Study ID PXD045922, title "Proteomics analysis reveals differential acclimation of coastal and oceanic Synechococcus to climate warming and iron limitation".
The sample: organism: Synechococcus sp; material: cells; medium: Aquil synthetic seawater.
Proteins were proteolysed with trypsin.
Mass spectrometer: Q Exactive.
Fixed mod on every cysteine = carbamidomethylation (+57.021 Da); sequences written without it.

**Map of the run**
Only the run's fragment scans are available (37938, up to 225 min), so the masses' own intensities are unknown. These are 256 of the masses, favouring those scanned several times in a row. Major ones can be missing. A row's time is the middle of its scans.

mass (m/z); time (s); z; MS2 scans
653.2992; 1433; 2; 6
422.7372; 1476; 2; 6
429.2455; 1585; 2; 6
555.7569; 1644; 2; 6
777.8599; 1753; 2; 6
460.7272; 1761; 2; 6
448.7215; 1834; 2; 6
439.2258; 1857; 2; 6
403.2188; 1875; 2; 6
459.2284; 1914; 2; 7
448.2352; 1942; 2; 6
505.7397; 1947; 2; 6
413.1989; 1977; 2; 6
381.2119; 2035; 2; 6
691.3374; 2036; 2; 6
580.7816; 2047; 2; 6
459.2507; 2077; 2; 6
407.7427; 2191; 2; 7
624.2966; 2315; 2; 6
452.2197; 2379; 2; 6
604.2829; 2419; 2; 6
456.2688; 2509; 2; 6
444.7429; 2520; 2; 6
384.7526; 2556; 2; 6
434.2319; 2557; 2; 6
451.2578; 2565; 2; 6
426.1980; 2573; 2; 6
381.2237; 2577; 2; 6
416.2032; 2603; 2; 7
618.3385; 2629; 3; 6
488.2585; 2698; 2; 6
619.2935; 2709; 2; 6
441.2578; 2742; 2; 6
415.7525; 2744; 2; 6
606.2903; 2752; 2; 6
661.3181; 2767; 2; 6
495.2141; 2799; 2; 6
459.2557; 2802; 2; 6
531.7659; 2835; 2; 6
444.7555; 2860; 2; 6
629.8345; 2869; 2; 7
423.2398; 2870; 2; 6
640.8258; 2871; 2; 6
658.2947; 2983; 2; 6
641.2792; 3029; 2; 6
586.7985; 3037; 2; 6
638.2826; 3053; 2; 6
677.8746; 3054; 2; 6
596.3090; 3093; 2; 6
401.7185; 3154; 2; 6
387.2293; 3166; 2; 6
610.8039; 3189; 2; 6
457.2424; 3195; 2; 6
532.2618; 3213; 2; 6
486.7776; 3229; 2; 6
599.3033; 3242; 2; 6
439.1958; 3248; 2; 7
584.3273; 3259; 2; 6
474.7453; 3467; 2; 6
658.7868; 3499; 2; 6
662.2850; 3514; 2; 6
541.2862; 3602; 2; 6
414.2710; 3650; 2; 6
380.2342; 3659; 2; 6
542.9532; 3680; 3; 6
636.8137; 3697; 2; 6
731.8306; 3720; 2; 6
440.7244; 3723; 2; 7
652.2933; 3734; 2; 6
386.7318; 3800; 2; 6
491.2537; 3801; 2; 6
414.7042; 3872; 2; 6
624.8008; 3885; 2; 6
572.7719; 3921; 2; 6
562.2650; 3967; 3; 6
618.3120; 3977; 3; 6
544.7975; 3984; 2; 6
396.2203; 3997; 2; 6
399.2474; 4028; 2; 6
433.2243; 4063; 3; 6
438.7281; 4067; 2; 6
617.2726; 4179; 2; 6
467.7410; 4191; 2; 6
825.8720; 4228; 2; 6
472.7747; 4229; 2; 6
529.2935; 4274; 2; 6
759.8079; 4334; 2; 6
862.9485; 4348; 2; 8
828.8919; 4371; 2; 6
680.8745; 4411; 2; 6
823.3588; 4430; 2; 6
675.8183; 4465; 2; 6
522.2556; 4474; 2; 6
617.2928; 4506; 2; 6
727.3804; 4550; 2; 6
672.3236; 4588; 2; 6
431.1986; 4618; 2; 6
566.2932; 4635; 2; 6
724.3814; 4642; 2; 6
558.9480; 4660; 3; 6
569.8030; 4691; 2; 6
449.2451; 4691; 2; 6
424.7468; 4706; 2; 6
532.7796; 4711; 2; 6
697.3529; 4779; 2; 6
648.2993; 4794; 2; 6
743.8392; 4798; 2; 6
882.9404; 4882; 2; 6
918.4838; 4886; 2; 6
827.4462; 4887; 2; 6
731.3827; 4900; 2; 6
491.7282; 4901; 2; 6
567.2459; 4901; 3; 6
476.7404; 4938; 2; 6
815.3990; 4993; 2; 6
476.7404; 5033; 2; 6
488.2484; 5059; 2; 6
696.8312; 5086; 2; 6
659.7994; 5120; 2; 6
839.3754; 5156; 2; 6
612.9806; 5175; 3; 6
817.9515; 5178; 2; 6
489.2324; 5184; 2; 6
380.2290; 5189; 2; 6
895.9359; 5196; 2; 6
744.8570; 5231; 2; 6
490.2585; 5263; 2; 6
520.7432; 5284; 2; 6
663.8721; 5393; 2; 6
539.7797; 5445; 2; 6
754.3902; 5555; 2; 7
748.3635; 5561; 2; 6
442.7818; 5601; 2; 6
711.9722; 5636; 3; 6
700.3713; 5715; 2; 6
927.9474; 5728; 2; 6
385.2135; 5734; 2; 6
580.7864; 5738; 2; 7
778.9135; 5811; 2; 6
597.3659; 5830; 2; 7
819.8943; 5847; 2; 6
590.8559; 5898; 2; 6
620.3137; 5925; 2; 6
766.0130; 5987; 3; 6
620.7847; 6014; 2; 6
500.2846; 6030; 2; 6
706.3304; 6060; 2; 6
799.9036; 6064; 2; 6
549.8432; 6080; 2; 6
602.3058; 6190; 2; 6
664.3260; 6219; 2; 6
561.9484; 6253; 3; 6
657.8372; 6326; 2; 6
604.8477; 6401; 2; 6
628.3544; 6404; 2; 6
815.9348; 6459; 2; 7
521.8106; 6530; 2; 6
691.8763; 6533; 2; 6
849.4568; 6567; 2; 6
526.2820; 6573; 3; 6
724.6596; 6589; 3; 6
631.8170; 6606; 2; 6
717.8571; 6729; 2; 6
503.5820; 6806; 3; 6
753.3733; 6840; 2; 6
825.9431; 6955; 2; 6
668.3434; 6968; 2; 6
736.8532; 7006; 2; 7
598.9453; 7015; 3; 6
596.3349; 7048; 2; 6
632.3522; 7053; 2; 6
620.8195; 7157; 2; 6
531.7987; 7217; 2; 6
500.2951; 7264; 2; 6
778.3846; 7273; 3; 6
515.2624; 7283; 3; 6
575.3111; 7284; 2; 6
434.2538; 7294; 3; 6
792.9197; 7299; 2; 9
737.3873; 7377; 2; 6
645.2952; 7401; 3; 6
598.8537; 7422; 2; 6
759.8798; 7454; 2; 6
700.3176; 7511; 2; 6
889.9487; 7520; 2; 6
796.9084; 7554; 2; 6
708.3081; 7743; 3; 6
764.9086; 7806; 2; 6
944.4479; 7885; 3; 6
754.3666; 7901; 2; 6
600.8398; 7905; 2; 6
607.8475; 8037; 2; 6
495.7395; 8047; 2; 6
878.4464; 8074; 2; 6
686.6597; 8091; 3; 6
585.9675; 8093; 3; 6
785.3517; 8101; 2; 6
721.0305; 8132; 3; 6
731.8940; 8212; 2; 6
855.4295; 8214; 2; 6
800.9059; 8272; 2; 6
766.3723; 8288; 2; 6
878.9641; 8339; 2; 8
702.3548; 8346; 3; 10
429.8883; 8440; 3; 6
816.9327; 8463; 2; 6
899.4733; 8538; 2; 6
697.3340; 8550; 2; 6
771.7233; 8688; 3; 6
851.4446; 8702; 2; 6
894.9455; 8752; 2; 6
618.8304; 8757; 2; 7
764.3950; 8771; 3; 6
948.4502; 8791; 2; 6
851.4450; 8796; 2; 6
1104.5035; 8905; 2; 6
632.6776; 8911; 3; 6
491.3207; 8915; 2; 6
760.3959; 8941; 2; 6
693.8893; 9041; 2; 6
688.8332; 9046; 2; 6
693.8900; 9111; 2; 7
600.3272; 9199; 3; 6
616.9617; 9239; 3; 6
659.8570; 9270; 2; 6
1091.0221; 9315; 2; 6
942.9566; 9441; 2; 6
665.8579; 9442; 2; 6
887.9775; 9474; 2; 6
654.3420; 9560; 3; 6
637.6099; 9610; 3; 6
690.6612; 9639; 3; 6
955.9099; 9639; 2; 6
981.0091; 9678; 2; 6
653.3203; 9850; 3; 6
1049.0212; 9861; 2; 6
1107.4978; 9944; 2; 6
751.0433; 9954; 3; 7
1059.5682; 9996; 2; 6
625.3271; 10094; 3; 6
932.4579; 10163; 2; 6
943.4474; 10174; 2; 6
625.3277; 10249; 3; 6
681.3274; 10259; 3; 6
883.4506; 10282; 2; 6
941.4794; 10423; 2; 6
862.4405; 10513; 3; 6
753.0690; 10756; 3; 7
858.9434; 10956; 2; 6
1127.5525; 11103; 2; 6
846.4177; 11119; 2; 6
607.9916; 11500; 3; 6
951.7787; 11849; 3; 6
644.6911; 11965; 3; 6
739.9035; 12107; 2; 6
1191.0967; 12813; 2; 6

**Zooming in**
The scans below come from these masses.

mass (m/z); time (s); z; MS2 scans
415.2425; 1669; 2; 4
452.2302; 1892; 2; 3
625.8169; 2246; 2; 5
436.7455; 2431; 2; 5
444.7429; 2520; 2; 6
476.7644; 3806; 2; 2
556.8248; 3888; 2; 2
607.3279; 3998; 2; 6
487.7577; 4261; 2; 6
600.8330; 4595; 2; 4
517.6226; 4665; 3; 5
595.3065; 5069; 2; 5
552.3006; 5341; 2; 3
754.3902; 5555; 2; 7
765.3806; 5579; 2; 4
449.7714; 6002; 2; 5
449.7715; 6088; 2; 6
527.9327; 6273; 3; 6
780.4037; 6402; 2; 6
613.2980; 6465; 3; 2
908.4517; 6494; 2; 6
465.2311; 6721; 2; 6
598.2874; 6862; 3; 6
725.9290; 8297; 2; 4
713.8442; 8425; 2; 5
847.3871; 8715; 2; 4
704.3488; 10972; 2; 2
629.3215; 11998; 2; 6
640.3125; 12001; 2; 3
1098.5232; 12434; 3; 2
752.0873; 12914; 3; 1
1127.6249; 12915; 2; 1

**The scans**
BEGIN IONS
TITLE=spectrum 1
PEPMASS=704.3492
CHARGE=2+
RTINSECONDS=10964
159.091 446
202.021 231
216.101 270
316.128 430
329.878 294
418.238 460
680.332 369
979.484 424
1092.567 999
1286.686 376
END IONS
ID: WEIDALFDTAAR (probable)
Identified fragments: 1092.57 = y10 | 418.24 = y4 | 159.09 = Imm-W | 316.13 = b2 | 979.48 = y9 | 680.33 = y6

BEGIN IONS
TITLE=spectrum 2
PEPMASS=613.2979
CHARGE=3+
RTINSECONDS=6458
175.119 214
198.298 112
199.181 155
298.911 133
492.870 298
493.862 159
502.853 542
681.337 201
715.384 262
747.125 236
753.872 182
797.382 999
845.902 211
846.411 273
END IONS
ID: FPSQNDLEAVQGNIQR + a sodium ion in place of a proton (+21.982 Da) (site open) (uncertain)
Identified fragments: 797.38 = y14^2 | 846.41 = y15^2+i | 715.38 = y6 | 175.12 = y1 | 845.90 = y15^2 | 753.87 = y13^2

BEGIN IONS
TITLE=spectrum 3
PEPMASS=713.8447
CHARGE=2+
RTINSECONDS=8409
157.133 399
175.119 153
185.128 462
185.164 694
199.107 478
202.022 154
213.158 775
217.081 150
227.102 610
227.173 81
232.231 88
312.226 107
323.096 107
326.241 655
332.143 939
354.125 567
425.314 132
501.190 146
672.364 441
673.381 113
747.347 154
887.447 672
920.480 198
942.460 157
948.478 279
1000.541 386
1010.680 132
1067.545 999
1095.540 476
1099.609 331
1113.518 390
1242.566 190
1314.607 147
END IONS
ID: LAEGNSIQLFPES plus a sodium ion in place of a proton (+21.982 Da), site not determined (uncertain)
Identified fragments: 354.13 = y3 | 185.13 = b2 | 157.13 = a2 | 1113.52 = y10 | 1242.57 = y11 | 942.46 = y8 | 501.19 = y4

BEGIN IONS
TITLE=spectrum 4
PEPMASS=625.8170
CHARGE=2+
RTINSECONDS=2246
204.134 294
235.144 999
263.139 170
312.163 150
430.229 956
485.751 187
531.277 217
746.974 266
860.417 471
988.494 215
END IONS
ID: YVQTVETPEGK (probable)
Identified fragments: 235.14 = a2 | 430.23 = y4 | 204.13 = y2 | 531.28 = y5 | 988.49 = y9 | 263.14 = b2

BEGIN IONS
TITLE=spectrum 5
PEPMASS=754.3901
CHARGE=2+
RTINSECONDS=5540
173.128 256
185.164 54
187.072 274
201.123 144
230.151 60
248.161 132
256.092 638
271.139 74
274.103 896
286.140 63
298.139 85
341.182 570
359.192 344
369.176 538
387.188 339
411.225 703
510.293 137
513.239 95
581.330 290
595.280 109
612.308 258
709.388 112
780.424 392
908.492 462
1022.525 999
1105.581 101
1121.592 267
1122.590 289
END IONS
ID: ADSLVNGAAQAVYTK (secure)
Identified fragments: 1022.53 = y10 | 274.10 = b3 | 411.23 = y3 | 256.09 = b3-H2O | 369.18 = b4-H2O | 908.49 = y9 | 780.42 = y7 | 359.19 = a4 | 387.19 = b4 | 581.33 = y5 | 1122.59 = y11+i | 187.07 = b2 | 1121.59 = y11 | 173.13 = internal SL-CO | 201.12 = internal SL | 510.29 = y4 | 248.16 = y2 | 709.39 = y6 | 271.14 = internal VNG | 230.15 = y2-H2O

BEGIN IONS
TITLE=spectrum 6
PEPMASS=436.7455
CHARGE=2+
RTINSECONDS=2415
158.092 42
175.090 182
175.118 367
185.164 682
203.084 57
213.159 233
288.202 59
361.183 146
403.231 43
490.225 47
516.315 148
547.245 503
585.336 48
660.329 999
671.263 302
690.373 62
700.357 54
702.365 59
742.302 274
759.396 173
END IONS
ID: IVIGEGER (secure)
Identified fragments: 660.33 = y6 | 185.16 = a2 | 547.25 = y5 | 175.12 = y1 | 213.16 = b2 | 759.40 = y7 | 361.18 = y3 | 490.23 = y4 | 158.09 = y1-NH3

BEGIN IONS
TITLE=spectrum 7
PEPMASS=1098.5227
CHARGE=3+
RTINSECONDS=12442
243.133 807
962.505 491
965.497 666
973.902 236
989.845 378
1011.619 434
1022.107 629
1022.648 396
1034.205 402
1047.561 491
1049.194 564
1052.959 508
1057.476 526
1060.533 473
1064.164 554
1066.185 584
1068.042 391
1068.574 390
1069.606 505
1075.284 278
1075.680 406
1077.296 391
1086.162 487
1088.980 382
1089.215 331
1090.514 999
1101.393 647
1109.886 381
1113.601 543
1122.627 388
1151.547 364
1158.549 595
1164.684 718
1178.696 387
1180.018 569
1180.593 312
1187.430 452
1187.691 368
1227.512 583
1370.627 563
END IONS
ID: none found

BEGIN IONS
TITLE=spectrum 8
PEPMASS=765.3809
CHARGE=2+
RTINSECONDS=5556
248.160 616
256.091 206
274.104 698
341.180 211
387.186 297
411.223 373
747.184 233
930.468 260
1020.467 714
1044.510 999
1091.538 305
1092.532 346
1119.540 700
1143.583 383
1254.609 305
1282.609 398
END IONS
ID: unknown

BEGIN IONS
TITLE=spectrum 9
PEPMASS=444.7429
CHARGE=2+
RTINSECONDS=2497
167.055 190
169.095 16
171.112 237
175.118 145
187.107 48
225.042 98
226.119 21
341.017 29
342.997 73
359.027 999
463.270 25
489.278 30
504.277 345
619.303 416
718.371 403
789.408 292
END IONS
ID: VAVDSIER (secure)
Identified fragments: 619.30 = y5 | 718.37 = y6 | 504.28 = y4 | 789.41 = y7 | 171.11 = b2 | 175.12 = y1

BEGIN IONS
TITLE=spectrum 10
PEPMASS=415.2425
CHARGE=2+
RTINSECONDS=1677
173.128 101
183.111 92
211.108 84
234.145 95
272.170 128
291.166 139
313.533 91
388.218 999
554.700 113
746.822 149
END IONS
ID: LNTIPGSK (probable)
Identified fragments: 388.22 = y4 | 291.17 = y3 | 234.15 = y2 | 211.11 = b2-NH3

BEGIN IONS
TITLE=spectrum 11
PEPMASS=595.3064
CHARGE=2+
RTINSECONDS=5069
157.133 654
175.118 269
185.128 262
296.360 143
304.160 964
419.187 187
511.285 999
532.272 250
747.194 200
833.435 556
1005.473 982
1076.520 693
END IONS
ID: LAGDTSILDER (secure)
Identified fragments: 1005.47 = y9 | 304.16 = y2 | 1076.52 = y10 | 157.13 = a2 | 833.44 = y7 | 175.12 = y1 | 185.13 = b2 | 532.27 = y4 | 419.19 = y3

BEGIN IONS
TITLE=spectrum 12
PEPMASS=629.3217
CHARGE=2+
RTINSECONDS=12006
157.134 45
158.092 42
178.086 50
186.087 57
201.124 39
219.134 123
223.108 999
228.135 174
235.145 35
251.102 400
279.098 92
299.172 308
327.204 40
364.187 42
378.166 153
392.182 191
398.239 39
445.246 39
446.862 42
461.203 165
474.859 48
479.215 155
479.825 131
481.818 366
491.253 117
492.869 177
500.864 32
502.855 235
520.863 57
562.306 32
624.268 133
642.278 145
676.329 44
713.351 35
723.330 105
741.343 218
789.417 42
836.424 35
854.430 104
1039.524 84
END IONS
ID: SYLDYVINALS (secure)
Identified fragments: 223.11 = a2 | 251.10 = b2 | 299.17 = internal INA | 741.34 = b6 | 392.18 = internal YLD | 228.14 = internal IN | 461.20 = b4-H2O | 479.22 = b4 | 378.17 = internal DYV | 642.28 = b5 | 624.27 = b5-H2O | 219.13 = y2 | 491.25 = internal LDYV | 723.33 = b6-H2O | 854.43 = b7 | 279.10 = internal DY | 186.09 = internal NA | 364.19 = b3 | 158.09 = internal NA-CO | 327.20 = internal VIN | 398.24 = internal VINA | 201.12 = y2-H2O | 836.42 = b7-H2O | 713.35 = a6

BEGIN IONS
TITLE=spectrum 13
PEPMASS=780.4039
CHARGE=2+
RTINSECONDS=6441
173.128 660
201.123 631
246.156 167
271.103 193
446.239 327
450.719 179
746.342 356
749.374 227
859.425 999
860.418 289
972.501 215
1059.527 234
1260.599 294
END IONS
ID: SIVSNSIINADAEAR (secure)
Identified fragments: 859.43 = y8 | 173.13 = a2 | 201.12 = b2 | 746.34 = y7 | 446.24 = y4 | 1260.60 = y12 | 1059.53 = y10 | 972.50 = y9 | 246.16 = y2

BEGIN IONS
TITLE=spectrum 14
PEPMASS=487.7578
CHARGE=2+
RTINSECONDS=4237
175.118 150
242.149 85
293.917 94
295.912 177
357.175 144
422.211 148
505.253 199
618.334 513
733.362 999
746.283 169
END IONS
ID: LQDIGCLR (secure)
Identified fragments: 733.36 = y6 | 618.33 = y5 | 505.25 = y4 | 175.12 = y1 | 422.21 = y7-H2O^2 | 357.18 = b3 | 242.15 = b2

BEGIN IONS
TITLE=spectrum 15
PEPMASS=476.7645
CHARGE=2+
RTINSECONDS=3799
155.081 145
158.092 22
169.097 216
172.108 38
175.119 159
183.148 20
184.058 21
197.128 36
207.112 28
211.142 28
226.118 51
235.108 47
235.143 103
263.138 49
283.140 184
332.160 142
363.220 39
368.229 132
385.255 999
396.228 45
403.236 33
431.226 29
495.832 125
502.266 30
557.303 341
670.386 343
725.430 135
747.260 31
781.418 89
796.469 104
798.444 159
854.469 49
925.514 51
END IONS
ID: GPQIGDPIR (secure)
Identified fragments: 385.26 = y3 | 670.39 = y6 | 557.30 = y5 | 283.14 = b3 | 175.12 = y1 | 798.44 = y7 | 155.08 = b2 | 368.23 = y3-NH3 | 781.42 = y7-NH3 | 226.12 = internal PQ | 211.14 = internal PI | 158.09 = y1-NH3 | 183.15 = internal PI-CO

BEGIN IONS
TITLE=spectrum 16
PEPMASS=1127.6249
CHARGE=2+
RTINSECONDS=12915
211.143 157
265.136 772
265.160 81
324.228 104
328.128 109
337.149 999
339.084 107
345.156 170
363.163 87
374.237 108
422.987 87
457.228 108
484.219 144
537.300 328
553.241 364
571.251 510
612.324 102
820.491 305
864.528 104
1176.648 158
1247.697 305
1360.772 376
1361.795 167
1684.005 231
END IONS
ID: (pyro)-QPQFSPLILAEQVAIVYAGVK (probable)
Identified fragments: 337.15 = b3 | 571.25 = b5 | 1360.77 = y13 | 553.24 = b5-H2O | 537.30 = y5 | 1247.70 = y12 | 820.49 = y8 | 1684.01 = y16 | 345.16 = internal QFS-H2O | 1176.65 = y11 | 211.14 = internal PL | 484.22 = b4 | 374.24 = y4 | 324.23 = internal PLI | 363.16 = internal QFS

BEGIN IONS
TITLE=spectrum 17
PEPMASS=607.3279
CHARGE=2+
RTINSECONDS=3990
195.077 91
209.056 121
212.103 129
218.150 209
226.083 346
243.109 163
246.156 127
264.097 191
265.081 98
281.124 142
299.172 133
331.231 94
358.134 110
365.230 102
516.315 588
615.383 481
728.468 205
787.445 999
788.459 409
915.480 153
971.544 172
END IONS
ID: NQDQLVGQIAK (secure)
Identified fragments: 516.32 = y5 | 615.38 = y6 | 226.08 = b2-NH3 | 218.15 = y2 | 728.47 = y7 | 971.54 = y9 | 243.11 = b2 | 299.17 = internal GQI | 358.13 = b3 | 331.23 = y3

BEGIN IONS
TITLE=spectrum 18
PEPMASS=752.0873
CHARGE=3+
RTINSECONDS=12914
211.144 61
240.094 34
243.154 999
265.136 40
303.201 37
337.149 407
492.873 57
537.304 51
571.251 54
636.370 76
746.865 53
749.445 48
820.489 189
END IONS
Same neutral mass as scan 16, at another charge and at about the same time. The peaks in common include that scan's b3, b5, y5 and y8.
ID: (pyro)-QPQFSPLILAEQVAIVYAGVK (probable)
Identified fragments: 337.15 = b3 | 820.49 = y8 | 636.37 = y6 | 211.14 = internal PL | 571.25 = b5 | 537.30 = y5 | 749.45 = y7 | 303.20 = y3

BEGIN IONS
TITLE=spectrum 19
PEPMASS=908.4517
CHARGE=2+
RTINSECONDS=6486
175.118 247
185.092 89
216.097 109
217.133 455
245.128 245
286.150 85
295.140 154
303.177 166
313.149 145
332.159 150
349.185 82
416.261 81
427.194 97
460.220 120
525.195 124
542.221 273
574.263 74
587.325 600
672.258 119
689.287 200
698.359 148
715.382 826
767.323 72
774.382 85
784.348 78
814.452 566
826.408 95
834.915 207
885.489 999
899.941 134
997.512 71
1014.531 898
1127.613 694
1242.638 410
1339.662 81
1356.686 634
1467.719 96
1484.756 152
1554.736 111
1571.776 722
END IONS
ID: FPSQNDLEAVQGNIQR (secure)
Identified fragments: 885.49 = y8 | 1014.53 = y9 | 715.38 = y6 | 1571.78 = y14 | 1127.61 = y10 | 1356.69 = y12 | 587.33 = y5 | 814.45 = y7 | 217.13 = a2 | 1242.64 = y11 | 542.22 = internal PSQND | 175.12 = y1 | 245.13 = b2 | 834.92 = y15^2 | 689.29 = b6 | 303.18 = y2 | 295.14 = internal PSQ-H2O | 1484.76 = y13 | 332.16 = b3 | 698.36 = y6-NH3 | 313.15 = internal PSQ | 899.94 = prec-NH3^2 | 460.22 = b4 | 672.26 = b6-NH3 | 1554.74 = y14-NH3 | 216.10 = internal SQ | 427.19 = internal PSQN | 1467.72 = y13-NH3 | 826.41 = y15-NH3^2 | 185.09 = internal PS | 286.15 = y2-NH3 | 416.26 = y3 | 1339.66 = y12-NH3 | 574.26 = b5 | 997.51 = y9-NH3

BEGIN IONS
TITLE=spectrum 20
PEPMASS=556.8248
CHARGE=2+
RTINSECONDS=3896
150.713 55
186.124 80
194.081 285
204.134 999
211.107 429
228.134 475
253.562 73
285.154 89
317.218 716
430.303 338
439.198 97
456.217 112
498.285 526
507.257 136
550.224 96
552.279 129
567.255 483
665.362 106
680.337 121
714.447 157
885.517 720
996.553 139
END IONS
ID: VQGNGNLLIGK (secure)
Identified fragments: 204.13 = y2 | 885.52 = y9 | 317.22 = y3 | 228.13 = b2 | 211.11 = b2-NH3 | 430.30 = y4 | 714.45 = y7 | 996.55 = y10-NH3 | 456.22 = b5 | 439.20 = b5-NH3 | 285.15 = b3 | 186.12 = y2-H2O

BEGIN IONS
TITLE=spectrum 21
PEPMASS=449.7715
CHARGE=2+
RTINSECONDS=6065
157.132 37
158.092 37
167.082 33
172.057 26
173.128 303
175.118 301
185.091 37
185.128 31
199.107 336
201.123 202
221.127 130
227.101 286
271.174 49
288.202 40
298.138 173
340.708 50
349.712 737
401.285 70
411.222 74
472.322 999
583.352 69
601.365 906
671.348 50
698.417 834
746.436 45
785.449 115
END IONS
ID: LSPEALIR (secure)
Identified fragments: 472.32 = y4 | 601.37 = y5 | 698.42 = y6 | 349.71 = y6^2 | 199.11 = internal PE-CO | 173.13 = a2 | 175.12 = y1 | 227.10 = internal PE | 201.12 = b2 | 298.14 = internal PEA | 785.45 = y7 | 411.22 = internal PEAL | 401.29 = y3 | 583.35 = y5-H2O | 340.71 = y6-H2O^2 | 271.17 = y2-NH3 | 288.20 = y2 | 185.09 = internal SP | 157.13 = internal AL-CO | 158.09 = y1-NH3 | 167.08 = internal SP-H2O | 185.13 = internal AL

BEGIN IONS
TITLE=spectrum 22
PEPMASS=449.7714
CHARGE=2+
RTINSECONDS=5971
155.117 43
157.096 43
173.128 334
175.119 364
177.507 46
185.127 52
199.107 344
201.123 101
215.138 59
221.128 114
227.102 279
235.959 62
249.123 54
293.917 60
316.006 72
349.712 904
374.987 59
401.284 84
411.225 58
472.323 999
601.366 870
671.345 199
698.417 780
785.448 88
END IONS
The same precursor as scan 21, but 2 min earlier. Shared peaks include scan 21's b2, y1, y3, y4, y5, y6, y6^2 and y7.
ID: LSPEALIR (secure)
Identified fragments: 472.32 = y4 | 349.71 = y6^2 | 601.37 = y5 | 698.42 = y6 | 175.12 = y1 | 199.11 = internal PE-CO | 173.13 = a2 | 227.10 = internal PE | 201.12 = b2 | 785.45 = y7 | 401.28 = y3 | 411.23 = internal PEAL | 185.13 = internal AL

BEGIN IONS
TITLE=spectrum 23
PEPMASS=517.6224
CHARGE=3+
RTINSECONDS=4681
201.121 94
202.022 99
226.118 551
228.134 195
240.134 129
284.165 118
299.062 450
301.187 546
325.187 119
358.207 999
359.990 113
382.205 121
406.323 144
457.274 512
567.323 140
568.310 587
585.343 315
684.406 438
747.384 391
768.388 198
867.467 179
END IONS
ID: EKPQVGEVVQVGPGK (probable)
Identified fragments: 358.21 = y4 | 568.31 = y6-NH3 | 226.12 = internal PQ | 301.19 = y3 | 457.27 = y5 | 684.41 = y7 | 585.34 = y6 | 768.39 = b7 | 228.13 = internal QV | 867.47 = b8 | 240.13 = b2-H2O | 382.21 = internal PQVG | 325.19 = internal PQV | 284.17 = y3-NH3

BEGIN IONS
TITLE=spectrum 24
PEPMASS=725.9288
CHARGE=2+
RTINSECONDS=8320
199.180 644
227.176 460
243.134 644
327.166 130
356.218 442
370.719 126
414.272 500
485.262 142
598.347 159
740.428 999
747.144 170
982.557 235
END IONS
ID: ILEIEIPQTPAVK (secure)
Identified fragments: 740.43 = y7 | 199.18 = a2 | 243.13 = internal LE | 414.27 = y4 | 227.18 = b2 | 356.22 = b3 | 982.56 = y9 | 598.35 = b5 | 485.26 = internal LEIE | 327.17 = internal PQT | 370.72 = y7^2

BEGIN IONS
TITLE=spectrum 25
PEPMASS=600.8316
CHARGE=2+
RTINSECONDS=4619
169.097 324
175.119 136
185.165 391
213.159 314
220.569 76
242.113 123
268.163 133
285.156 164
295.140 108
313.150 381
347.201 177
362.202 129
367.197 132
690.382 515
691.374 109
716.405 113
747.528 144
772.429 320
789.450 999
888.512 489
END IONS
ID: SGPAVVTLETAR (secure)
Identified fragments: 789.45 = y7 | 690.38 = y6 | 888.51 = y8 | 313.15 = b4 | 169.10 = internal PA | 772.43 = y7-NH3 | 347.20 = y3 | 285.16 = a4 | 175.12 = y1 | 268.16 = internal PAV | 242.11 = b3 | 295.14 = b4-H2O

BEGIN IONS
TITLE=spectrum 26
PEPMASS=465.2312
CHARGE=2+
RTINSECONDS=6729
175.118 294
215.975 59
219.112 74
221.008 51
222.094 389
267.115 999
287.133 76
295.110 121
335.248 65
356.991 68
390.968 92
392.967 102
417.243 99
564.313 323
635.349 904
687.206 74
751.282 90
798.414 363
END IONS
ID: MYAFLER (secure)
Identified fragments: 267.12 = a2 | 635.35 = y5 | 798.41 = y6 | 564.31 = y4 | 175.12 = y1 | 295.11 = b2 | 417.24 = y3 | 287.13 = y2-NH3 | 219.11 = internal AF

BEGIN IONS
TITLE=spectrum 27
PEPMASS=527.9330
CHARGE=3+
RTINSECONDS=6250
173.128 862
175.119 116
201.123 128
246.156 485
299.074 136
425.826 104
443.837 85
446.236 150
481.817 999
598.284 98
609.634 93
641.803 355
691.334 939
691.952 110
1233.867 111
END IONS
ID: SIVSNSIINADAEAR, carrying a sodium ion in place of a proton (+21.982 Da) at an undetermined site (uncertain)
Identified fragments: 691.33 = y13^2 | 173.13 = a2 | 246.16 = y2 | 641.80 = y12^2 | 446.24 = y4 | 201.12 = b2 | 175.12 = y1 | 598.28 = y11^2

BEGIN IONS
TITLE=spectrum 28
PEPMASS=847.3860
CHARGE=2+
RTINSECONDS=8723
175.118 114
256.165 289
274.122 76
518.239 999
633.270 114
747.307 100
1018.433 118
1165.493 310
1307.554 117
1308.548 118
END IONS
ID: AALMAAFNAAEDPMDR (probable)
Identified fragments: 518.24 = y4 | 1165.49 = y10 | 256.17 = b3 | 1018.43 = y9 | 1308.55 = y12+i | 1307.55 = y12 | 633.27 = y5 | 175.12 = y1 | 274.12 = internal MAA

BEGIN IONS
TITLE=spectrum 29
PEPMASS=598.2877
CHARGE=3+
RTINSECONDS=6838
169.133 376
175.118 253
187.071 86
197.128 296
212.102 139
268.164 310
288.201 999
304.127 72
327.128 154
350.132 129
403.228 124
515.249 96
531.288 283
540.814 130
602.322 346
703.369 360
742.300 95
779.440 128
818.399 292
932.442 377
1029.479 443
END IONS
ID: EGYFPVAPNDTAQDIR (secure)
Identified fragments: 288.20 = y2 | 1029.48 = y9 | 932.44 = y8 | 169.13 = internal PV-CO | 703.37 = y6 | 602.32 = y5 | 268.16 = internal PVA | 197.13 = internal PV | 818.40 = y7 | 531.29 = y4 | 175.12 = y1 | 327.13 = internal PND | 212.10 = internal PN | 350.13 = b3 | 403.23 = y3 | 515.25 = y9^2 | 187.07 = b2

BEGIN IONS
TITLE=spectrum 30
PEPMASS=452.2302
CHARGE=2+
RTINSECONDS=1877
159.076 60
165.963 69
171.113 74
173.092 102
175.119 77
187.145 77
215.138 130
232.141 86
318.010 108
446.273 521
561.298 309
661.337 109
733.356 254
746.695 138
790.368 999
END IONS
ID: IGGDDLGTR (secure)
Identified fragments: 790.37 = y8 | 446.27 = y4 | 561.30 = y5 | 175.12 = y1 | 171.11 = b2 | 159.08 = internal GT

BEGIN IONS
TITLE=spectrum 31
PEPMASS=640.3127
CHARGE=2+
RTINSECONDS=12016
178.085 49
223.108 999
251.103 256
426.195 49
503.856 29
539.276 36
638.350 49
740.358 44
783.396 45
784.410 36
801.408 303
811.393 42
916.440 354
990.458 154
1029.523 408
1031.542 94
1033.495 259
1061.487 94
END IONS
ID: none found

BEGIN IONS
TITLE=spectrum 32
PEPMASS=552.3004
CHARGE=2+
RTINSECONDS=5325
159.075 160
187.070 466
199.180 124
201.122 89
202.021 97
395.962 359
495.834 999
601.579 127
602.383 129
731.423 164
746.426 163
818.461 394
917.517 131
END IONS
ID: GEVSETIAGLK (probable)
Identified fragments: 187.07 = b2 | 818.46 = y8 | 731.42 = y7 | 159.08 = a2 | 917.52 = y9 | 602.38 = y6

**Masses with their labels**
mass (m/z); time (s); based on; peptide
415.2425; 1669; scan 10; LNTIPGSK
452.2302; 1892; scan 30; IGGDDLGTR
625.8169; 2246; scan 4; YVQTVETPEGK
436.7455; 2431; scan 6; IVIGEGER
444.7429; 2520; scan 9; VAVDSIER
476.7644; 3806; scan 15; GPQIGDPIR
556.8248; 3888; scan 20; VQGNGNLLIGK
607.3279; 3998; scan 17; NQDQLVGQIAK
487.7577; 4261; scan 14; LQDIGCLR
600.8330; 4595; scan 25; SGPAVVTLETAR
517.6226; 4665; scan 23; EKPQVGEVVQVGPGK
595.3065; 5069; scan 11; LAGDTSILDER
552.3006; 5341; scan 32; GEVSETIAGLK
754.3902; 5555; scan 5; ADSLVNGAAQAVYTK
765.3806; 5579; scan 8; not assigned
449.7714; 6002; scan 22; LSPEALIR
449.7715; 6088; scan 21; LSPEALIR
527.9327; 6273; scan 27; SIVSNSIINADAEAR, carrying a sodium ion in place of a proton (+21.982 Da) at an undetermined site (only a guess)
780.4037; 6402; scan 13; SIVSNSIINADAEAR
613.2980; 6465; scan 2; FPSQNDLEAVQGNIQR with a sodium ion in place of a proton (+21.982 Da) (unlocalised) (only a guess)
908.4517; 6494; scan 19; FPSQNDLEAVQGNIQR
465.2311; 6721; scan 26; MYAFLER
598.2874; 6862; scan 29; EGYFPVAPNDTAQDIR
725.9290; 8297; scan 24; ILEIEIPQTPAVK
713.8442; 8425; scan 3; LAEGNSIQLFPES and a sodium ion in place of a proton (+21.982 Da), position not fixed by the fragments (only a guess)
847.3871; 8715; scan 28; AALMAAFNAAEDPMDR
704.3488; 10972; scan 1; WEIDALFDTAAR
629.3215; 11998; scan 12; SYLDYVINALS
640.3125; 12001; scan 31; not assigned
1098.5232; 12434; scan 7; not assigned
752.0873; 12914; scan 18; (pyro)-QPQFSPLILAEQVAIVYAGVK
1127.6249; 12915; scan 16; (pyro)-QPQFSPLILAEQVAIVYAGVK